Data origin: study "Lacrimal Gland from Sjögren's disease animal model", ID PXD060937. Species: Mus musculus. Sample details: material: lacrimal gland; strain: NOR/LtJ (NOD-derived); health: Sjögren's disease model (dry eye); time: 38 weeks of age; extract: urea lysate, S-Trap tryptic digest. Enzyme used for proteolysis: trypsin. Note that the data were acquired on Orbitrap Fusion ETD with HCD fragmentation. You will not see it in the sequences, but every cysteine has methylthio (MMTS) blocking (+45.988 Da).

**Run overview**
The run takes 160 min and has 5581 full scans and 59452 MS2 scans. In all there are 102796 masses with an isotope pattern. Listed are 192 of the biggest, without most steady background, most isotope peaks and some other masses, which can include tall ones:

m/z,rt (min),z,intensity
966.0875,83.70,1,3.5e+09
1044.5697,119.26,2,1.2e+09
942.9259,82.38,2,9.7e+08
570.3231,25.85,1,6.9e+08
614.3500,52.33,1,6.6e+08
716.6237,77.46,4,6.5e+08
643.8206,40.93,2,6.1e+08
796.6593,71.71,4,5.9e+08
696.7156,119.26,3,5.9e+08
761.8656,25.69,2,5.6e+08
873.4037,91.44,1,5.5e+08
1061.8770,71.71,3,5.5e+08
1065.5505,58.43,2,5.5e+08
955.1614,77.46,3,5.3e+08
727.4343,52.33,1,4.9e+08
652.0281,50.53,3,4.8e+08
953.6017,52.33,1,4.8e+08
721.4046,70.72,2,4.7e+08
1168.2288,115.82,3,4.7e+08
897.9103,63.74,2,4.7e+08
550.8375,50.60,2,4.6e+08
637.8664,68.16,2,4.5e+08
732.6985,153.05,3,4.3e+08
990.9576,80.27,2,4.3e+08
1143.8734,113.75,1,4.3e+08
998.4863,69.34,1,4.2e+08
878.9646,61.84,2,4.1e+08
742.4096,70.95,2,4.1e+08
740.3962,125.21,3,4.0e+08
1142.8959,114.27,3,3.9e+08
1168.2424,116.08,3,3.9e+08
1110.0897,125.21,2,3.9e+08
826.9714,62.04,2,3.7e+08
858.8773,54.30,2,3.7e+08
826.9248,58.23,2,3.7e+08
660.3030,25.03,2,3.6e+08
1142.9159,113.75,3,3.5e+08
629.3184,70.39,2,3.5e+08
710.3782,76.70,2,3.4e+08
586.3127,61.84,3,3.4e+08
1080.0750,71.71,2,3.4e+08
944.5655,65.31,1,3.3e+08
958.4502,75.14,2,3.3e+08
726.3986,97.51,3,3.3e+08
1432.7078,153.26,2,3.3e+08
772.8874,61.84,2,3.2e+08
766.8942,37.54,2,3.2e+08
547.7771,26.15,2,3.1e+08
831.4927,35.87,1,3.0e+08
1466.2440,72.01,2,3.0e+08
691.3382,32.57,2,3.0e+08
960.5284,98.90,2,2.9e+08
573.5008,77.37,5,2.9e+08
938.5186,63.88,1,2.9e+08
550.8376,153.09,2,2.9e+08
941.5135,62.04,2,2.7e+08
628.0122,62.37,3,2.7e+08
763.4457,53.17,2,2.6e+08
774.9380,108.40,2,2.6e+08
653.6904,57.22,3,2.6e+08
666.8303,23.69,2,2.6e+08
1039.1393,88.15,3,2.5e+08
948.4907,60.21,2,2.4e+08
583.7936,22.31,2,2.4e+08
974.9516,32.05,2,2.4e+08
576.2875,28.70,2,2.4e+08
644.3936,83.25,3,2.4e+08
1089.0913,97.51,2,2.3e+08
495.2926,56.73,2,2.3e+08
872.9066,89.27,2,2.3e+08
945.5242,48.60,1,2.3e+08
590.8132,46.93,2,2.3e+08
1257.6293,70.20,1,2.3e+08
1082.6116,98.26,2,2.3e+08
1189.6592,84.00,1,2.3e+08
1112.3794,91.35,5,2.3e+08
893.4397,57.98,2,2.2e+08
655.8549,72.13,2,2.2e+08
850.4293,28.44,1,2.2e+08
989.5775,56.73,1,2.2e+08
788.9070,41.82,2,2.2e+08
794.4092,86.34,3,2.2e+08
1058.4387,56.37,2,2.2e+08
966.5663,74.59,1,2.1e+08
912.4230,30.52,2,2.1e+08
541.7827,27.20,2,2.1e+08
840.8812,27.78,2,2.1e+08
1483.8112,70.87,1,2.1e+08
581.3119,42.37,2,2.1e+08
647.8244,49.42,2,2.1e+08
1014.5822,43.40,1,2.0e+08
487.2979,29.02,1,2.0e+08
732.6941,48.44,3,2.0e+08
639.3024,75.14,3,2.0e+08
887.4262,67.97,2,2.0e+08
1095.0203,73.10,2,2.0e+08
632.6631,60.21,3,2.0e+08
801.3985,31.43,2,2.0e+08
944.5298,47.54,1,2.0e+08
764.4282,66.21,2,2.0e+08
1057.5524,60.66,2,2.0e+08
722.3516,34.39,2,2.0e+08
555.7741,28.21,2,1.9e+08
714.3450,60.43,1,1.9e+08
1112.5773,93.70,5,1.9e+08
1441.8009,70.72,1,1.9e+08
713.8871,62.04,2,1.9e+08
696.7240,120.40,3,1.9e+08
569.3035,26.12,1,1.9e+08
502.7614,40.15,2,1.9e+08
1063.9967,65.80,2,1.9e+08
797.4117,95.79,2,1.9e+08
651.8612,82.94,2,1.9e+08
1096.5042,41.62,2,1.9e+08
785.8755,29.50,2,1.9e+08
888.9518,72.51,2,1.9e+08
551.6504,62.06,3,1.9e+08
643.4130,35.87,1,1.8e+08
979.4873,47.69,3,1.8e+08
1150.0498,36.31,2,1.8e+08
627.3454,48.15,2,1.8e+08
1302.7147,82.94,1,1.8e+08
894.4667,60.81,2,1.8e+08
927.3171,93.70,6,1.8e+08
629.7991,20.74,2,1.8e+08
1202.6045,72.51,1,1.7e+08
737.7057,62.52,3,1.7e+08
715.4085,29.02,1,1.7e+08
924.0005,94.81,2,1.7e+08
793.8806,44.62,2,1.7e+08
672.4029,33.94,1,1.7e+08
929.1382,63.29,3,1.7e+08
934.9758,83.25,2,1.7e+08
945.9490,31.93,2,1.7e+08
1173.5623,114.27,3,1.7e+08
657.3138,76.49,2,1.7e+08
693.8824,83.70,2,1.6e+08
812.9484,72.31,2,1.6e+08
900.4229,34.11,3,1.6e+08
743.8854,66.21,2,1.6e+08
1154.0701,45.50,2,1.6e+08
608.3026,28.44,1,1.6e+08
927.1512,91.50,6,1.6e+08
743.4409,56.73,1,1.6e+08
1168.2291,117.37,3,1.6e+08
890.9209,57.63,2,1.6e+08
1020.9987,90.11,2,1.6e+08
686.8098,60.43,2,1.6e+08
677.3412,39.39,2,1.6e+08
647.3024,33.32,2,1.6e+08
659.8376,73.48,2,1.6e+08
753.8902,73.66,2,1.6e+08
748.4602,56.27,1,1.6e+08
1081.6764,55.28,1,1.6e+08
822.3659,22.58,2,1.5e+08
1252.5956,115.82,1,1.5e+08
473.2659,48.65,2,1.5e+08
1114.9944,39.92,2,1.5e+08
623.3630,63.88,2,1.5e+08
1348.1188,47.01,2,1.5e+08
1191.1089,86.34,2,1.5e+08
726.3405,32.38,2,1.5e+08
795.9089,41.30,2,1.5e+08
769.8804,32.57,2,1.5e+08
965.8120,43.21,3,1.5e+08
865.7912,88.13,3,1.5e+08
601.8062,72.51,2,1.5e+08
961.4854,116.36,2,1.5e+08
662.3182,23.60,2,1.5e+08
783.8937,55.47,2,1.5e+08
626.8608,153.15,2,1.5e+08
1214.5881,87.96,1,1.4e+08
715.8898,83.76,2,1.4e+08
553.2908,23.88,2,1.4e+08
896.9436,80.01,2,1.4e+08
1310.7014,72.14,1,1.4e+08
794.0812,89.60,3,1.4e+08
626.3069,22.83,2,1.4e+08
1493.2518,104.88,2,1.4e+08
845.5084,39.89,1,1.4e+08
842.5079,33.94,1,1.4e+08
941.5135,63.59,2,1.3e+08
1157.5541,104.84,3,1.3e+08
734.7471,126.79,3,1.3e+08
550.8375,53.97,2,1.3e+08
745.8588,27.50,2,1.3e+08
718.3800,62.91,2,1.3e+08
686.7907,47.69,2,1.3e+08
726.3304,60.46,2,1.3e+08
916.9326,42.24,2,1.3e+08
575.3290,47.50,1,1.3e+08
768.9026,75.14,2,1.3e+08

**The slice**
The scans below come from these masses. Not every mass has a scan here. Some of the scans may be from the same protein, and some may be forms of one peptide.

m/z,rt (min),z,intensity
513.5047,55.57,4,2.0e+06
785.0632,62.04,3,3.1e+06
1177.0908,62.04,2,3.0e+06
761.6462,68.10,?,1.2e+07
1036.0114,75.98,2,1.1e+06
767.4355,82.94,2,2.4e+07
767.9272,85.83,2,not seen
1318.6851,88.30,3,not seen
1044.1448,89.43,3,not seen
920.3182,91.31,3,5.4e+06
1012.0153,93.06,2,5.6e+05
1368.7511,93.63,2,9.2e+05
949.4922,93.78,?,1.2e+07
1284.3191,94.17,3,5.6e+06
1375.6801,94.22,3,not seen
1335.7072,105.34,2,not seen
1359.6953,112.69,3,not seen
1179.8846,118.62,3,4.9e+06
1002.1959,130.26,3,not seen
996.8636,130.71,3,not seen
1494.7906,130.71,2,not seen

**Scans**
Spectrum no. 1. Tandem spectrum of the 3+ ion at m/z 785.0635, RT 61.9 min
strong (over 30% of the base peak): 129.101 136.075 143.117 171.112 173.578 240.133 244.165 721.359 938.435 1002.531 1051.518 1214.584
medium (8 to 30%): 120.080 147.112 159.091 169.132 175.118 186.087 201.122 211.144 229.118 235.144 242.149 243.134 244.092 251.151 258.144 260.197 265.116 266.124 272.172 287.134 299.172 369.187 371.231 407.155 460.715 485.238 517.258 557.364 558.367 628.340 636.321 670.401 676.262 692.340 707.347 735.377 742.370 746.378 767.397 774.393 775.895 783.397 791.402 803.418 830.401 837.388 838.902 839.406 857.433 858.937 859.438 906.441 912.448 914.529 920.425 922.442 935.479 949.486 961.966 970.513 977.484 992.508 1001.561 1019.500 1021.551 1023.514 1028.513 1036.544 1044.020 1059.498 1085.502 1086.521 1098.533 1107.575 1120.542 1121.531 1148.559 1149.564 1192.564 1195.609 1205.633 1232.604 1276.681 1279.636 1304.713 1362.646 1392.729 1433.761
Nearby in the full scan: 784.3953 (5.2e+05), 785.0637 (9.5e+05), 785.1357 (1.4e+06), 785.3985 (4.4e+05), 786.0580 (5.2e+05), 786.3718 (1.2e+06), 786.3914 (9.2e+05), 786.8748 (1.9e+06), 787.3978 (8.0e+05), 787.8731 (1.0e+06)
Fragment assignments:
* 244.165 = y2+
* 857.433 = y8+
* 970.513 = y9+
* 1107.575 = y10+
* 803.418 = y15++
* 1148.559 = y21++
* 171.112 = b2+
* 299.172 = b3+
* 692.340 = b13++
* 783.397 = y7-NH3+
* 858.937 = y16-NH3++
* 1019.500 = y19-NH3++
* 143.117 = a2+
* 244.092 = internal-GDA
* 287.134 = internal-QGT
* 407.155 = internal-YQD
* 136.075 = imm Y
* 859.438 = y16-NH3++ M+1
Proposed peptides:
- GLQGTYQDVGNLHIGDAQLEKP	fairly high
Protein: B-cell antigen receptor complex-associated protein alpha chain (Cd79a, P11911)

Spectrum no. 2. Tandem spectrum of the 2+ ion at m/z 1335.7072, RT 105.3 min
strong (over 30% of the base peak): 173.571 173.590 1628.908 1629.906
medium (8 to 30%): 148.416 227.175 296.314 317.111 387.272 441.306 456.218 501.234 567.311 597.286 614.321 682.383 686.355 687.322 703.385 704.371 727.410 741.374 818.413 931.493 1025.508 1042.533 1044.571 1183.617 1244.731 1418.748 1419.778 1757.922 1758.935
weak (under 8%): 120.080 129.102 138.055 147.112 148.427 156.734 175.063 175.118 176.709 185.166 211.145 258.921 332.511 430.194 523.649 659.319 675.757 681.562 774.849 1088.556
Fragment assignments:
* 147.112 = y1+
* 703.385 = y5+
* 818.413 = y6+
* 931.493 = y7+
* 1044.571 = y8+
* 1418.748 = y12+
* 1628.908 = y14+
* 1757.922 = y15+
* 227.175 = b2+
* 614.321 = b6+
* 727.410 = b7+
* 1042.533 = b9+
* 129.102 = y1-H2O+
* 686.355 = y5-NH3+
* 597.286 = b6-NH3+
* 1025.508 = b9-NH3+
* 317.111 = internal-SDN
* 430.194 = internal-SDNL
* 1629.906 = y14+ M+1
* 1758.935 = y15+ M+1
Proposed peptides:
- IIASDNLWEPISSSLLLDQELWK	high
Protein: Galactocerebrosidase (Galc, P54818)

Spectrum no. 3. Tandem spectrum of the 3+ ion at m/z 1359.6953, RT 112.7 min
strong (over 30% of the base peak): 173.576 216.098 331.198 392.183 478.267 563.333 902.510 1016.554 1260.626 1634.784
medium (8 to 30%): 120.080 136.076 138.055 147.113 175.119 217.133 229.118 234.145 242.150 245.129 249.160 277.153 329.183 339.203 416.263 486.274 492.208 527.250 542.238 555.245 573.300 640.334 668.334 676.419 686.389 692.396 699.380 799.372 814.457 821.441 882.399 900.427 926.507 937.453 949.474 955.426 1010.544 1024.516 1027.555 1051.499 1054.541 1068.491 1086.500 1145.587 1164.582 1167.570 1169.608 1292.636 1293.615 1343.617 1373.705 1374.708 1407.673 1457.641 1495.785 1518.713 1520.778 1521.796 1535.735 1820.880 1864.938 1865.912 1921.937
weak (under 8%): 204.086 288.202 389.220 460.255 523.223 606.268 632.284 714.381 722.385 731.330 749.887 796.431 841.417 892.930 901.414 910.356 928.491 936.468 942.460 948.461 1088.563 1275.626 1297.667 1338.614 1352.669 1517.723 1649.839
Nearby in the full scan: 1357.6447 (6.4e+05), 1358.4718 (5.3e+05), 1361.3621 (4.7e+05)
Fragment assignments:
* 175.119 = y1+
* 288.202 = y2+
* 416.263 = y3+
* 563.333 = y4+
* 676.419 = y5+
* 902.510 = y7+
* 1016.554 = y8+
* 1145.587 = y9+
* 1260.626 = y10+
* 1373.705 = y11+
* 1520.778 = y12+
* 1864.938 = y15+
* 216.098 = b2+
* 329.183 = b3+
* 573.300 = b5+
* 686.389 = b6+
* 814.457 = b7+
* 928.491 = b8+
* 1027.555 = b9+
* 1024.516 = y17-NH3++
* 796.431 = b7-H2O+
* 1010.544 = b9-NH3+
* 242.150 = internal-LAG
* 389.220 = internal-FLQ
* 460.255 = internal-QFLA
* 486.274 = internal-PFLQ
* 492.208 = internal-DTQF
* 699.380 = internal-PFLQNV
* 120.080 = imm F
* 1374.708 = y11+ M+1
Proposed peptides:
- TNIPFLQNVLNNQQFLAGTVDTQFIDENPELFQLR	high
Protein: Pyruvate carboxylase, mitochondrial (Pc, Q05920)

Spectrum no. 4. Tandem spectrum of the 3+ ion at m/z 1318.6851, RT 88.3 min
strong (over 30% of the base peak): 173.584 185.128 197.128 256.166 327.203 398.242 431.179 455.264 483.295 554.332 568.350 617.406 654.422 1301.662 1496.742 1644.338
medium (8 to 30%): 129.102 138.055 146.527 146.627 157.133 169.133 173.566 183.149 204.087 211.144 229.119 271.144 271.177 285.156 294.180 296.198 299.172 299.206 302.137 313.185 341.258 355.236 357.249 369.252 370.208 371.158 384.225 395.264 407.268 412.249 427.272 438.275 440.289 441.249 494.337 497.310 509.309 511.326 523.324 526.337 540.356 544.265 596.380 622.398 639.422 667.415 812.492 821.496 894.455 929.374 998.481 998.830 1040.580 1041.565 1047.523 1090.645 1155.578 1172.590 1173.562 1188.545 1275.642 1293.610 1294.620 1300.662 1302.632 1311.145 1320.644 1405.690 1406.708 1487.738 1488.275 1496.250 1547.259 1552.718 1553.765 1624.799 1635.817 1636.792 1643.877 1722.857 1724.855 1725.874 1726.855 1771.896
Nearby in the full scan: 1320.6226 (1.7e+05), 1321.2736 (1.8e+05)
Fragment assignments:
* 294.180 = y2+
* 407.268 = y3+
* 617.406 = y5+
* 821.496 = y7+
* 1771.896 = y15+
* 1496.742 = y27++
* 1644.338 = y30++
* 185.128 = b2+
* 256.166 = b3+
* 369.252 = b4+
* 440.289 = b5+
* 511.326 = b6+
* 568.350 = b7+
* 667.415 = b8+
* 129.102 = y1-H2O+
* 1302.632 = y23-H2O++
* 1487.738 = y27-H2O++
* 1635.817 = y30-NH3++
* 157.133 = a2+
* 341.258 = a4+
* 540.356 = a7+
* 639.422 = a8+
* 296.198 = internal-VPV
* 299.172 = internal-AAGV
* 327.203 = internal-AIAA
* 371.158 = internal-PGTD
* 395.264 = internal-VPVV
Proposed peptides:
- AIAIAAGVPVVPGTDSPISSLHEAHEFSN[Deamidated]TYGFPIIFK	medium
Protein: a variant or close relative of Pyruvate carboxylase, mitochondrial (Pc, Q05920), if the peptide is right

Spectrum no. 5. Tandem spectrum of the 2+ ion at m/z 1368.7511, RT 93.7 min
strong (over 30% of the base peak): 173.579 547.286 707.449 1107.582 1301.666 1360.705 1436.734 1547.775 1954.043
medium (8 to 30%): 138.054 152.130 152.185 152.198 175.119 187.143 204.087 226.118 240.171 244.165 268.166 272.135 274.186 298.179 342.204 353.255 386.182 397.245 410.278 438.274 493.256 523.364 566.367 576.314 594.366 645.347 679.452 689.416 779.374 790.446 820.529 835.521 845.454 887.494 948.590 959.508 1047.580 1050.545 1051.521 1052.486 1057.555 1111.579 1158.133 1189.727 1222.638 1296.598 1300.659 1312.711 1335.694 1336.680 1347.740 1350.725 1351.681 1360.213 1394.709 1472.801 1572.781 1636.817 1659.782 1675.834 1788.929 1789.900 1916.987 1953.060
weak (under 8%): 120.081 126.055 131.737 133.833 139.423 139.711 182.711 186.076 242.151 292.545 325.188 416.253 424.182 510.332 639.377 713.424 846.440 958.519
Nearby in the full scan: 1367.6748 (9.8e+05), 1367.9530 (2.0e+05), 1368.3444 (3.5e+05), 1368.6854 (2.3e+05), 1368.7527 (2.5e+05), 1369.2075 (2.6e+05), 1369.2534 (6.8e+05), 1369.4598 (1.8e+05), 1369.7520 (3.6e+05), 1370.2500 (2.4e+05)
Fragment assignments:
* 175.119 = y1+
* 274.186 = y2+
* 576.314 = y5+
* 790.446 = y7+
* 1050.545 = y9+
* 1107.582 = y10+
* 1335.694 = y12+
* 1547.775 = y14+
* 1675.834 = y15+
* 1788.929 = y16+
* 1916.987 = y17+
* 268.166 = b3+
* 438.274 = b5+
* 707.449 = b8+
* 820.529 = b9+
* 948.590 = b10+
* 1189.727 = b12+
* 240.171 = a3+
* 410.278 = a5+
* 679.452 = a8+
* 325.188 = internal-PGLG
Proposed peptides:
- LPGLGLGVLQLQPDLDGPYTLQSSVR	high
Protein: Alpha-mannosidase 2x (Man2a2, Q8BRK9)

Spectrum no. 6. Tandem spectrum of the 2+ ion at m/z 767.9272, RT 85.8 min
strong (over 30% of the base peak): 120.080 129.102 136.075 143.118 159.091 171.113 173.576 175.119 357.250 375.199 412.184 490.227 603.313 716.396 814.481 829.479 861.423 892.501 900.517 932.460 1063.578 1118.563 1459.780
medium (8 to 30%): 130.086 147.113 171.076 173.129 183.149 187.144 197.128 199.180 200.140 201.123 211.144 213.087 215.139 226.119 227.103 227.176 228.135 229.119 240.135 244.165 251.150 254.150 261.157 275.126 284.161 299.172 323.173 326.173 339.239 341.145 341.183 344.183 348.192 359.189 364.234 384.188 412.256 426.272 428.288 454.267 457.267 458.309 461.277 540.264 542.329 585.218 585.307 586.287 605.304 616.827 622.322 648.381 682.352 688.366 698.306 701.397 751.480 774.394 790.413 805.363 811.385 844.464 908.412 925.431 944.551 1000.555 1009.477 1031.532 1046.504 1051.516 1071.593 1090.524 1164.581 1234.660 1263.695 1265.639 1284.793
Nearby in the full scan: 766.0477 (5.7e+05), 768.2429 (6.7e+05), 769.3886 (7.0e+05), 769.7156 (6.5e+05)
Fragment assignments:
* 147.113 = y1+
* 261.157 = y2+
* 375.199 = y3+
* 490.227 = y4+
* 603.313 = y5+
* 716.396 = y6+
* 829.479 = y7+
* 900.517 = y8+
* 1063.578 = y9+
* 1263.695 = y11+
* 171.113 = b2+
* 359.189 = b4+
* 129.102 = y1-H2O+
* 130.086 = y1-NH3+
* 586.287 = y5-NH3+
* 254.150 = b3-H2O+
* 341.183 = b4-H2O+
* 454.267 = b5-H2O+
* 688.366 = b7-H2O+
* 143.118 = a2+
* 244.165 = a3+
* 348.192 = internal-LYA
* 461.277 = internal-LYAL
* 136.075 = imm Y
Proposed peptides:
- GLTSLYALILN[Deamidated]NNK	fairly high
Protein: Asporin (Aspn, Q99MQ4)

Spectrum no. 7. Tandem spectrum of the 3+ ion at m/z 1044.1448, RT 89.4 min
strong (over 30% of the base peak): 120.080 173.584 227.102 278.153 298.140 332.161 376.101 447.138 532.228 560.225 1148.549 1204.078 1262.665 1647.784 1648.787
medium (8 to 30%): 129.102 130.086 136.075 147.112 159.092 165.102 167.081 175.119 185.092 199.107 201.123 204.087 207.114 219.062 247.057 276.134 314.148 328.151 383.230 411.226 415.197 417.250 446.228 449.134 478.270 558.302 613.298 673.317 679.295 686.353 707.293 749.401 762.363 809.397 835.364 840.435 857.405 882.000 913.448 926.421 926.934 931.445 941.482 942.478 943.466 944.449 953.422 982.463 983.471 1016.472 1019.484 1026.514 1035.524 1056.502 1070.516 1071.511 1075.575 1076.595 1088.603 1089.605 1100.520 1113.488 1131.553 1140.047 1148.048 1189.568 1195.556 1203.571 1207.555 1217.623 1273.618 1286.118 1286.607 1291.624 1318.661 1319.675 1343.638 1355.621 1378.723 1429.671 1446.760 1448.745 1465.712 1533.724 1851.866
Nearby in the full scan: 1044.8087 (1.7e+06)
Fragment assignments:
* 147.112 = y1+
* 278.153 = y2+
* 1203.571 = y9+
* 1019.484 = y16++
* 1207.555 = y19++
* 298.140 = b3+
* 129.102 = y1-H2O+
* 130.086 = y1-NH3+
* 120.080 = imm F
* 136.075 = imm Y
Proposed peptides:
- EAPFGTNCNLTITSRFEQEFLNYMMK	low
Protein: Lymphocyte antigen 75 (Ly75, Q60767), if the peptide is right

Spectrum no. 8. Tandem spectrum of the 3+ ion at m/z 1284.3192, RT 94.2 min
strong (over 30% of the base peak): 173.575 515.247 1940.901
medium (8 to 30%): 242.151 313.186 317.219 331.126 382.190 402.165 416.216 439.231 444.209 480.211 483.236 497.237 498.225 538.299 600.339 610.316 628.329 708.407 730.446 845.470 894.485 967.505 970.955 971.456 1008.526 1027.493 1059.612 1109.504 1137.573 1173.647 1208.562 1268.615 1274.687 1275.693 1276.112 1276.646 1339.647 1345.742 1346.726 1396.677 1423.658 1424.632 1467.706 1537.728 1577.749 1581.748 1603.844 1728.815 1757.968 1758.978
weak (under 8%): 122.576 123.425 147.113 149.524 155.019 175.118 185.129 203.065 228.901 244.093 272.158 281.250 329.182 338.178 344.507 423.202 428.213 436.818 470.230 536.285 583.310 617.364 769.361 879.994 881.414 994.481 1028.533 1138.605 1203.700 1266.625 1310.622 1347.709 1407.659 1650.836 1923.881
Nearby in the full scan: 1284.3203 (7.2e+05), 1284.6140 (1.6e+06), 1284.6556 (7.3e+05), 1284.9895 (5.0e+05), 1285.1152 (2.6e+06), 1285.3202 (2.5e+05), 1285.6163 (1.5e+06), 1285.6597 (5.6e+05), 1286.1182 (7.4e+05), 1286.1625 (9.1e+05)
Fragment assignments:
* 147.113 = y1+
* 317.219 = y3+
* 617.364 = y6+
* 730.446 = y7+
* 845.470 = y8+
* 1059.612 = y10+
* 1173.647 = y11+
* 1274.687 = y12+
* 1345.742 = y13+
* 1757.968 = y17+
* 382.190 = b3+
* 483.236 = b4+
* 994.481 = b9+
* 1109.504 = b10+
* 1208.562 = b11+
* 1424.632 = b13+
* 1537.728 = b14+
* 769.361 = b14++
* 1650.836 = b15+
* 1339.647 = b25++
* 1396.677 = b26++
* 600.339 = y6-NH3+
* 1028.533 = y20-NH3++
* 881.414 = b16-NH3++
* 313.186 = internal-LQA
* 329.182 = internal-NTL
* 428.213 = internal-LQAD
* 444.209 = internal-NTLD
* 1275.693 = y12+ M+1
* 1758.978 = y17+ M+1
Proposed peptides:
- MIHTPDADLDVTN[Deamidated]ILQADEPTTLATNTLDLNSVLGK	medium
- MIHTPDADLDVTNILQADEPTTLATNTLDLNSVLGK selected as M+1	very low
Protein: Aminoacyl tRNA synthase complex-interacting multifunctional protein 2 (Aimp2, Q8R010)

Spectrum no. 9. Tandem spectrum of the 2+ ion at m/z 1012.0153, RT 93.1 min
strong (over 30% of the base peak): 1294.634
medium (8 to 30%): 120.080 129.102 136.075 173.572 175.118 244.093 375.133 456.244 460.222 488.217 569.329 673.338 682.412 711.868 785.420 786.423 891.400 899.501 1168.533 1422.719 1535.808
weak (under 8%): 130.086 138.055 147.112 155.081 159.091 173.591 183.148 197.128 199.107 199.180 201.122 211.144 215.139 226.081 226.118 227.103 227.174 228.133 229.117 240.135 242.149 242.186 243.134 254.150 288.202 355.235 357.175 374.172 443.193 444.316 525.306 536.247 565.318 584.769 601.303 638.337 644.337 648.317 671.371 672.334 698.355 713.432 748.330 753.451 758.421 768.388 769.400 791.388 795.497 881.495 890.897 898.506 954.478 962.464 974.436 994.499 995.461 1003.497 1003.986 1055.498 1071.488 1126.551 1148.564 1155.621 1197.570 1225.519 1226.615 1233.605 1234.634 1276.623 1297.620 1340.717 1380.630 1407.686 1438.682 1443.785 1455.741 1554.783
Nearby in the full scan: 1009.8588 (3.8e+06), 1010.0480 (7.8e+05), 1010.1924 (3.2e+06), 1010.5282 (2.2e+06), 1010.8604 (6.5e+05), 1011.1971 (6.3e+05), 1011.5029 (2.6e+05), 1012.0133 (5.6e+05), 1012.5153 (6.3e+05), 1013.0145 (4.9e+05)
Fragment assignments:
* 175.118 = y1+
* 288.202 = y2+
* 1055.498 = y9+
* 1126.551 = y10+
* 1197.570 = y11+
* 1294.634 = y12+
* 1422.719 = y13+
* 711.868 = y13++
* 1535.808 = y14+
* 375.133 = b4+
* 488.217 = b5+
* 601.303 = b6+
* 1276.623 = y12-H2O+
* 460.222 = a5+
* 1003.497 = precursor-NH3++
* 240.135 = internal-PAA
* 242.149 = internal-AGL
* 355.235 = internal-AGLL
Proposed peptides:
- DMAGLLKPAACTMLVSSLR	high
Protein: Pyruvate carboxylase, mitochondrial (Pc, Q05920)

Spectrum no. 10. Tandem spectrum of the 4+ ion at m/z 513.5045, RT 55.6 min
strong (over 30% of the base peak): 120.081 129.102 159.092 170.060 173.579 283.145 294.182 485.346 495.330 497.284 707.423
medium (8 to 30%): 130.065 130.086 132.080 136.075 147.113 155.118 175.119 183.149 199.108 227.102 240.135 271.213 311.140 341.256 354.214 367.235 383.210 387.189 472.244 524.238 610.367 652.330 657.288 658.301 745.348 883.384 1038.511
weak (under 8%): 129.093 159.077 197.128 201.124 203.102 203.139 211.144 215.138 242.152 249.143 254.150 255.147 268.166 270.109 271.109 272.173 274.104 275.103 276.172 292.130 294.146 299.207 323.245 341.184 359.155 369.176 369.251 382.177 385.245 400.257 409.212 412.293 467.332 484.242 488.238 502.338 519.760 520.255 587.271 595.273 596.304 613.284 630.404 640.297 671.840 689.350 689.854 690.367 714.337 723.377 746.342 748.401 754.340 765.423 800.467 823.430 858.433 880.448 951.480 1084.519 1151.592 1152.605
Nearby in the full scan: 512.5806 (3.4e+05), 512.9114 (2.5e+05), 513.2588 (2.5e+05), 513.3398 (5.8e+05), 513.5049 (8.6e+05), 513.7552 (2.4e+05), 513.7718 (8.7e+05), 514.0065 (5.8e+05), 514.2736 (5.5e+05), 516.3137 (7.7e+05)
Fragment assignments:
* 147.113 = y1+
* 294.182 = y2+
* 409.212 = y3+
* 524.238 = y4+
* 652.330 = y5+
* 765.423 = y6+
* 383.210 = y6++
* 880.448 = y7+
* 294.146 = y7+++
* 951.480 = y8+
* 1038.511 = y9+
* 519.760 = y9++
* 1151.592 = y10+
* 689.350 = y12++
* 129.102 = y1-H2O+
* 130.086 = y1-NH3+
* 276.172 = y2-H2O+
* 748.401 = y6-NH3+
* 745.348 = y13-NH3++
* 657.288 = b5-NH3+
* 754.340 = b6-NH3+
* 883.384 = b7-NH3+
* 274.104 = internal-SAD
* 359.155 = internal-KDD
* 369.176 = internal-EKE-H2O
* 387.189 = internal-EKE
* 472.244 = internal-DLKD
* 484.242 = internal-EKEP
* 488.238 = internal-TEKE
* 613.284 = internal-PEISAD
* 120.081 = imm F
* 159.092 = imm W
* 689.854 = y12++ M+1
Proposed peptides:
- WTEKEPEISADLKDDFK	high
Protein: Exocrine gland secreted peptide 18 (Esp18, A8R0V1)

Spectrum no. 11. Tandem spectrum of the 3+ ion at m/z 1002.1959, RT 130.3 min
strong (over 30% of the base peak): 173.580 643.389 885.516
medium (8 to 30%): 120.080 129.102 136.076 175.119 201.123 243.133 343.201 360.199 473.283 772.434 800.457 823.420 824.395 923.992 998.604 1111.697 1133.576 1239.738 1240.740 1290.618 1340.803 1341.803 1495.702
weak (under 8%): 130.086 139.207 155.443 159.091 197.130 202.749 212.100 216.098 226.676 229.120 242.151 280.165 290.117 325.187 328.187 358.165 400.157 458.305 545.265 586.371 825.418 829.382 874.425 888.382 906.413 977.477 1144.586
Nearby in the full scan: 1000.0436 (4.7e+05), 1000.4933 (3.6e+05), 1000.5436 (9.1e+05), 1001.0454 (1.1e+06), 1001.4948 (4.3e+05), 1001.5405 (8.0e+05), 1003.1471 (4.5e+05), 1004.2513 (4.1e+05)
Fragment assignments:
* 175.119 = y1+
* 360.199 = y3+
* 473.283 = y4+
* 586.371 = y5+
* 643.389 = y6+
* 772.434 = y7+
* 885.516 = y8+
* 998.604 = y9+
* 1111.697 = y10+
* 1239.738 = y11+
* 1340.803 = y12+
* 290.117 = b3+
* 906.413 = b9-NH3+
* 1290.618 = b13-NH3+
* 242.151 = internal-VAA
* 325.187 = internal-LTQ-H2O
* 343.201 = internal-LTQ
* 120.080 = imm F
* 1240.740 = y11+ M+1
* 1341.803 = y12+ M+1
Proposed peptides:
- M[Oxidation]AAAFNTTVAALEDELTQLILEGLINAR	fairly high
Protein: COP9 signalosome complex subunit 1 (Gps1, Q99LD4)

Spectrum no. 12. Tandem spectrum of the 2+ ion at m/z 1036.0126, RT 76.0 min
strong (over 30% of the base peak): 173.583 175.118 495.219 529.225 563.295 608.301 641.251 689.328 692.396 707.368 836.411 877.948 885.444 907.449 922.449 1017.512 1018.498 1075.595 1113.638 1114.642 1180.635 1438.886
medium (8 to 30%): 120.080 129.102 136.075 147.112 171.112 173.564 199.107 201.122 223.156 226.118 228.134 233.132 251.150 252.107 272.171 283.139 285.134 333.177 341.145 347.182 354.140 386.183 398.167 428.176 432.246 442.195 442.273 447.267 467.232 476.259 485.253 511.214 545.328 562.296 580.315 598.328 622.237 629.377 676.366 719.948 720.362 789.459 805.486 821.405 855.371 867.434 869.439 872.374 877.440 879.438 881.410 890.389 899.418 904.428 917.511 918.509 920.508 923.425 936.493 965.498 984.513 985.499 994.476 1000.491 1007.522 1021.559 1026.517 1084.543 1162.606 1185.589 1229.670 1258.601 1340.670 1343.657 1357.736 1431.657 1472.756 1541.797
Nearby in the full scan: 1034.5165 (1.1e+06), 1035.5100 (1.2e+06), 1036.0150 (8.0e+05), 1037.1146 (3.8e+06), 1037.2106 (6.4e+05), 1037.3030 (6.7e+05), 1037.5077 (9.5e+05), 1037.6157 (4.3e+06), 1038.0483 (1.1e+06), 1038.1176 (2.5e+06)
Fragment assignments:
* 689.328 = y6+
* 885.444 = y8+
* 984.513 = y9+
* 1180.635 = y11+
* 1541.797 = y14+
* 199.107 = b2+
* 442.195 = b4+
* 529.225 = b5+
* 890.389 = b8+
* 1185.589 = b11+
* 867.434 = y8-H2O+
* 511.214 = b5-H2O+
* 872.374 = b8-H2O+
* 171.112 = a2+
* 1026.517 = precursor-H2O++
* 341.145 = internal-PQD
* 428.176 = internal-PQDS
* 562.296 = internal-PVHLD
* 629.377 = internal-PVVPVH
* 120.080 = imm F
* 136.075 = imm Y
* 563.295 = internal-PVHLD M+1
Proposed peptides:
- TPQDSPTYPVVPVHLDGTF selected as M+1	fairly high
Protein: Ribonuclease A-domain domain-containing protein (BC151093, B9EKM8)

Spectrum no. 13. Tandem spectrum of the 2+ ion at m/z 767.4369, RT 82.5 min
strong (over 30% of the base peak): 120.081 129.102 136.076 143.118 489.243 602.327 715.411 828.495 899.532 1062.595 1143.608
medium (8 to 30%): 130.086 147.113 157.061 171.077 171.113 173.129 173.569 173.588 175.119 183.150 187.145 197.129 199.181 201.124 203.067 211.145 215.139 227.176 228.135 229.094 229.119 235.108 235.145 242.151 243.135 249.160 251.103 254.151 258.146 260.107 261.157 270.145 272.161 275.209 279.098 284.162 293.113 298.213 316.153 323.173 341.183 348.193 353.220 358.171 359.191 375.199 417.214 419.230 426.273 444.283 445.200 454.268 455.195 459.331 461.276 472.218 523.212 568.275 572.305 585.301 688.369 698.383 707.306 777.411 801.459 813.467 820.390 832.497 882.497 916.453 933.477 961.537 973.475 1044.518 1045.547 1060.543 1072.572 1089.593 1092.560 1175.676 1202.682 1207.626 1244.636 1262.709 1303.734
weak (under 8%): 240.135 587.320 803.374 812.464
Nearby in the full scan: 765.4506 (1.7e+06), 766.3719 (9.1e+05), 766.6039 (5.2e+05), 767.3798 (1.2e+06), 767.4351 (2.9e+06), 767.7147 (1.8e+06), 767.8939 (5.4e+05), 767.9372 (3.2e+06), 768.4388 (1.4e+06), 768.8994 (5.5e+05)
Compared with scan 6, the neutral mass is about 0.98 Da lighter. Shared peaks include that scan's b2+, b4+, y1+, y2+ and y3+. Shifted by that mass: that scan's y4+ to 489.243, y5+ to 602.327, y6+ to 715.411, y7+ to 828.495, y8+ to 899.532.
Fragment assignments:
* 147.113 = y1+
* 261.157 = y2+
* 375.199 = y3+
* 489.243 = y4+
* 602.327 = y5+
* 715.411 = y6+
* 828.495 = y7+
* 899.532 = y8+
* 1062.595 = y9+
* 1175.676 = y10+
* 1262.709 = y11+
* 171.113 = b2+
* 272.161 = b3+
* 359.191 = b4+
* 129.102 = y1-H2O+
* 130.086 = y1-NH3+
* 358.171 = y3-NH3+
* 472.218 = y4-NH3+
* 585.301 = y5-NH3+
* 698.383 = y6-NH3+
* 882.497 = y8-NH3+
* 254.151 = b3-H2O+
* 341.183 = b4-H2O+
* 454.268 = b5-H2O+
* 688.369 = b7-H2O+
* 801.459 = b8-H2O+
* 143.118 = a2+
* 173.129 = internal-SL-CO
* 187.145 = internal-LT-CO
* 197.129 = internal-LT-H2O
* 199.181 = internal-LI-CO
* 201.124 = internal-SL
* 215.139 = internal-LT
* 227.176 = internal-LI
* 228.135 = internal-LN
* 229.094 = internal-NN
* 235.108 = internal-YA
* 298.213 = internal-ALI
* 348.193 = internal-LYA
* 461.276 = internal-LYAL
* 136.076 = imm Y
Proposed peptides:
- GLTSLYALILNNNK	high
Protein: Asporin (Aspn, Q99MQ4)
Likely co-fragmented peptide: DYLPILLGDEMQK, 2+, precursor 767.89. Ions: b2+ 279.098, y6+ 707.306, y7+ 820.390, y8+ 933.477, y10+ 1143.608

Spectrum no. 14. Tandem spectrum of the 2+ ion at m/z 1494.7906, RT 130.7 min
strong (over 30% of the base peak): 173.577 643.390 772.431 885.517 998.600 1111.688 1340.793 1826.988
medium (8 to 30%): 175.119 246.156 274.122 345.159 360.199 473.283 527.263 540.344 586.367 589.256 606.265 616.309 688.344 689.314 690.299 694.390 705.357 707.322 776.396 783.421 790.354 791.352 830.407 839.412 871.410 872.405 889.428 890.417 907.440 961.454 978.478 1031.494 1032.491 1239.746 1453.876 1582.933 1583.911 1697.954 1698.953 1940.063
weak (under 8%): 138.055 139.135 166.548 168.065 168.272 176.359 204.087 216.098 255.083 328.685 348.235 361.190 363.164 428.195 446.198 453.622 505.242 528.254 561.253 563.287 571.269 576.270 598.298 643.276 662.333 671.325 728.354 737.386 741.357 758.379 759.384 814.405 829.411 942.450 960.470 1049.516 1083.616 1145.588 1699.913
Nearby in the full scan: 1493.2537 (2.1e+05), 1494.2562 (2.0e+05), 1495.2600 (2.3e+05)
Against scan 11, this peptide measures about 16.00 Da lighter. Recurring here: that scan's y5+, y6+, y7+, y8+, y9+, y10+, y11+ and y12+. Moved by the same mass: that scan's b3+ to 274.122.
Fragment assignments:
* 175.119 = y1+
* 246.156 = y2+
* 360.199 = y3+
* 473.283 = y4+
* 586.367 = y5+
* 643.390 = y6+
* 772.431 = y7+
* 885.517 = y8+
* 998.600 = y9+
* 1111.688 = y10+
* 1239.746 = y11+
* 1340.793 = y12+
* 1453.876 = y13+
* 1582.933 = y14+
* 1697.954 = y15+
* 1826.988 = y16+
* 1940.063 = y17+
* 274.122 = b3+
* 345.159 = b4+
* 606.265 = b6+
* 707.322 = b7+
* 907.440 = b9+
* 978.478 = b10+
* 1049.516 = b11+
* 689.314 = b7-H2O+
* 690.299 = b7-NH3+
* 790.354 = b8-H2O+
* 889.428 = b9-H2O+
* 890.417 = b9-NH3+
* 960.470 = b10-H2O+
* 961.454 = b10-NH3+
* 1031.494 = b11-H2O+
* 1032.491 = b11-NH3+
* 216.098 = internal-NT
* 361.190 = internal-AAAF
* 363.164 = internal-FNT
* 1698.953 = y15+ M+1
Proposed peptides:
- MAAAFNTTVAALEDELTQLILEGLINAR	high
Protein: COP9 signalosome complex subunit 1 (Gps1, Q99LD4)

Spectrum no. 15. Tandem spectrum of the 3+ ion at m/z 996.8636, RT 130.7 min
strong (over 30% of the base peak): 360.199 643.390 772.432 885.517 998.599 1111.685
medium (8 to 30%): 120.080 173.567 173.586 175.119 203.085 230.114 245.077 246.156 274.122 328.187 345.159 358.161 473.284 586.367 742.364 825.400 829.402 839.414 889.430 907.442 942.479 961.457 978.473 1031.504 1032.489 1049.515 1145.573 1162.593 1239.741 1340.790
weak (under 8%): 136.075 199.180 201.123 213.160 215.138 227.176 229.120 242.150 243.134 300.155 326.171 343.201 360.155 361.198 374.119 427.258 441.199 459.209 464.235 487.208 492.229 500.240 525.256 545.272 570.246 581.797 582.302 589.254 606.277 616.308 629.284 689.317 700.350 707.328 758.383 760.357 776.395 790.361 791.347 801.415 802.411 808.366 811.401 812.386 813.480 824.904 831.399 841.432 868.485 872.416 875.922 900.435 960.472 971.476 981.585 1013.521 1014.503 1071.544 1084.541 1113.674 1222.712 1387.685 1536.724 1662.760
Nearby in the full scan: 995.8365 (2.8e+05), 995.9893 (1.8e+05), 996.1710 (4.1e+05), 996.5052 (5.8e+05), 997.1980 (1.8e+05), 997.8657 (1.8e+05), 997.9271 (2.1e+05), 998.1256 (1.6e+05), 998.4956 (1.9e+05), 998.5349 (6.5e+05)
Same neutral mass as scan 14, at another charge and at about the same time. Shared peaks include scan 14's y5+, y6+, y7+, y8+, y9+, y10+, y11+ and y12+.
Fragment assignments:
* 175.119 = y1+
* 246.156 = y2+
* 360.199 = y3+
* 473.284 = y4+
* 586.367 = y5+
* 643.390 = y6+
* 772.432 = y7+
* 885.517 = y8+
* 998.599 = y9+
* 1111.685 = y10+
* 1239.741 = y11+
* 1340.790 = y12+
* 203.085 = b2+
* 274.122 = b3+
* 345.159 = b4+
* 492.229 = b5+
* 606.277 = b6+
* 808.366 = b8+
* 907.442 = b9+
* 978.473 = b10+
* 1049.515 = b11+
* 1162.593 = b12+
* 868.485 = y8-NH3+
* 1222.712 = y11-NH3+
* 790.361 = b8-H2O+
* 791.347 = b8-NH3+
* 889.430 = b9-H2O+
* 1031.504 = b11-H2O+
* 1032.489 = b11-NH3+
* 1145.573 = b12-NH3+
* 464.235 = a5+
* 199.180 = internal-LI-CO
* 201.123 = internal-TV
* 215.138 = internal-LT
* 227.176 = internal-LI
* 230.114 = internal-TQ
* 242.150 = internal-QL
* 243.134 = internal-LE
* 245.077 = internal-ED
* 300.155 = internal-LEG
* 358.161 = internal-LED
* 374.119 = internal-EDE
* 459.209 = internal-DELT
* 120.080 = imm F
Proposed peptides:
- MAAAFNTTVAALEDELTQLILEGLINAR	high
Protein: COP9 signalosome complex subunit 1 (Gps1, Q99LD4)
Likely co-fragmented peptide: DLVVLLFETALLSSGFSLEDPQTHSNR, 3+, precursor 996.85. Ions: b2+ 229.120, b3+ 328.187, b4+ 427.258, y6+ 742.364, y7+ 839.414

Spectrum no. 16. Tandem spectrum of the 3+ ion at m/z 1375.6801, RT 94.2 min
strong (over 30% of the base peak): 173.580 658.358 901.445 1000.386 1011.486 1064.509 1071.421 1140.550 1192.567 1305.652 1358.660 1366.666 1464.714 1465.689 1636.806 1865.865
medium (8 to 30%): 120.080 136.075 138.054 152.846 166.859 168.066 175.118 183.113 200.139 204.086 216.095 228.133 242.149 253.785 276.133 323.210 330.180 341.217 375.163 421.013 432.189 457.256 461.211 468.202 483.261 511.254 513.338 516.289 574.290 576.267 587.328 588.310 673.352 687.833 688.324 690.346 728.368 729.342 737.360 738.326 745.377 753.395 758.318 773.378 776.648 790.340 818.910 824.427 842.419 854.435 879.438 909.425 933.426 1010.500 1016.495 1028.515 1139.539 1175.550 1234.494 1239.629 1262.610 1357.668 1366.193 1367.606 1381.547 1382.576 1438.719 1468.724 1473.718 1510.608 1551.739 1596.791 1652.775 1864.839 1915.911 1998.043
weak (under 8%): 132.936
Fragment assignments:
* 175.118 = y1+
* 516.289 = y4+
* 587.328 = y5+
* 658.358 = y6+
* 773.378 = y7+
* 901.445 = y8+
* 1064.509 = y9+
* 1192.567 = y10+
* 1305.652 = y11+
* 1468.724 = y12+
* 1636.806 = y14+
* 818.910 = y14++
* 228.133 = b2+
* 745.377 = b6+
* 687.833 = b12++
* 1473.718 = b13+
* 737.360 = b13++
* 1175.550 = y10-NH3+
* 468.202 = b4-NH3+
* 728.368 = b6-NH3+
* 1028.515 = b9-NH3+
* 200.139 = a2+
* 120.080 = imm F
* 136.075 = imm Y
Proposed peptides:
- QVQEFLKDGDDVVIIGLFQGDGDPAYLQYQDAANNLR	fairly high
Protein: Protein disulfide-isomerase A4 (Pdia4, P08003)

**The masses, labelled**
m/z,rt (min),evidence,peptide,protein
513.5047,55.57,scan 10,WTEKEPEISADLKDDFK,Esp18
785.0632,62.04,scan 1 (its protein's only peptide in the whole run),GLQGTYQDVGNLHIGDAQLEKP,Cd79a (rests on one peptide)
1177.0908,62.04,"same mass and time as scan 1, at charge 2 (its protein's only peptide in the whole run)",GLQGTYQDVGNLHIGDAQLEKP,Cd79a (rests on one peptide)
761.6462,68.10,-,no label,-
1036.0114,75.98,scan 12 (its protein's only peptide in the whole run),TPQDSPTYPVVPVHLDGTF selected as M+1,Ribonuclease A-domain domain-containing protein (B9EKM8) (rests on one peptide)
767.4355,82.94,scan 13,GLTSLYALILNNNK,Aspn
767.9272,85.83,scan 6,GLTSLYALILN[Deamidated]NNK,Aspn
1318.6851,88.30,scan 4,AIAIAAGVPVVPGTDSPISSLHEAHEFSN[Deamidated]TYGFPIIFK (uncertain),"a variant or close relative of Pc, if the peptide is right"
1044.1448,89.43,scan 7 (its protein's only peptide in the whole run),EAPFGTNCNLTITSRFEQEFLNYMMK (uncertain),"Ly75, if the peptide is right (rests on one peptide)"
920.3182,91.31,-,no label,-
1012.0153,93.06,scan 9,DMAGLLKPAACTMLVSSLR,Pc
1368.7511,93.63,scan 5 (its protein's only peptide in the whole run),LPGLGLGVLQLQPDLDGPYTLQSSVR,Man2a2 (rests on one peptide)
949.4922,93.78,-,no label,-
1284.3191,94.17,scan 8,MIHTPDADLDVTN[Deamidated]ILQADEPTTLATNTLDLNSVLGK (uncertain),Aimp2
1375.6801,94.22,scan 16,QVQEFLKDGDDVVIIGLFQGDGDPAYLQYQDAANNLR,Pdia4
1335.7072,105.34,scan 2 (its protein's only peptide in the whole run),IIASDNLWEPISSSLLLDQELWK,Galc (rests on one peptide)
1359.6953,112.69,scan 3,TNIPFLQNVLNNQQFLAGTVDTQFIDENPELFQLR,Pc
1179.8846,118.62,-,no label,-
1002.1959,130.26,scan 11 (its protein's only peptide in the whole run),M[Oxidation]AAAFNTTVAALEDELTQLILEGLINAR,Gps1 (rests on one peptide)
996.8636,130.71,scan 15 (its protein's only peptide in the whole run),MAAAFNTTVAALEDELTQLILEGLINAR,Gps1 (rests on one peptide)
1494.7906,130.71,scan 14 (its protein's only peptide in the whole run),MAAAFNTTVAALEDELTQLILEGLINAR,Gps1 (rests on one peptide)

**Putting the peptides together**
- Scans 3 and 9: 2 peptides of Pyruvate carboxylase, mitochondrial (Pc, Q05920). These scans cover residues 457-491 and 742-760 of its 1178 residues. Scan 4 may belong here too.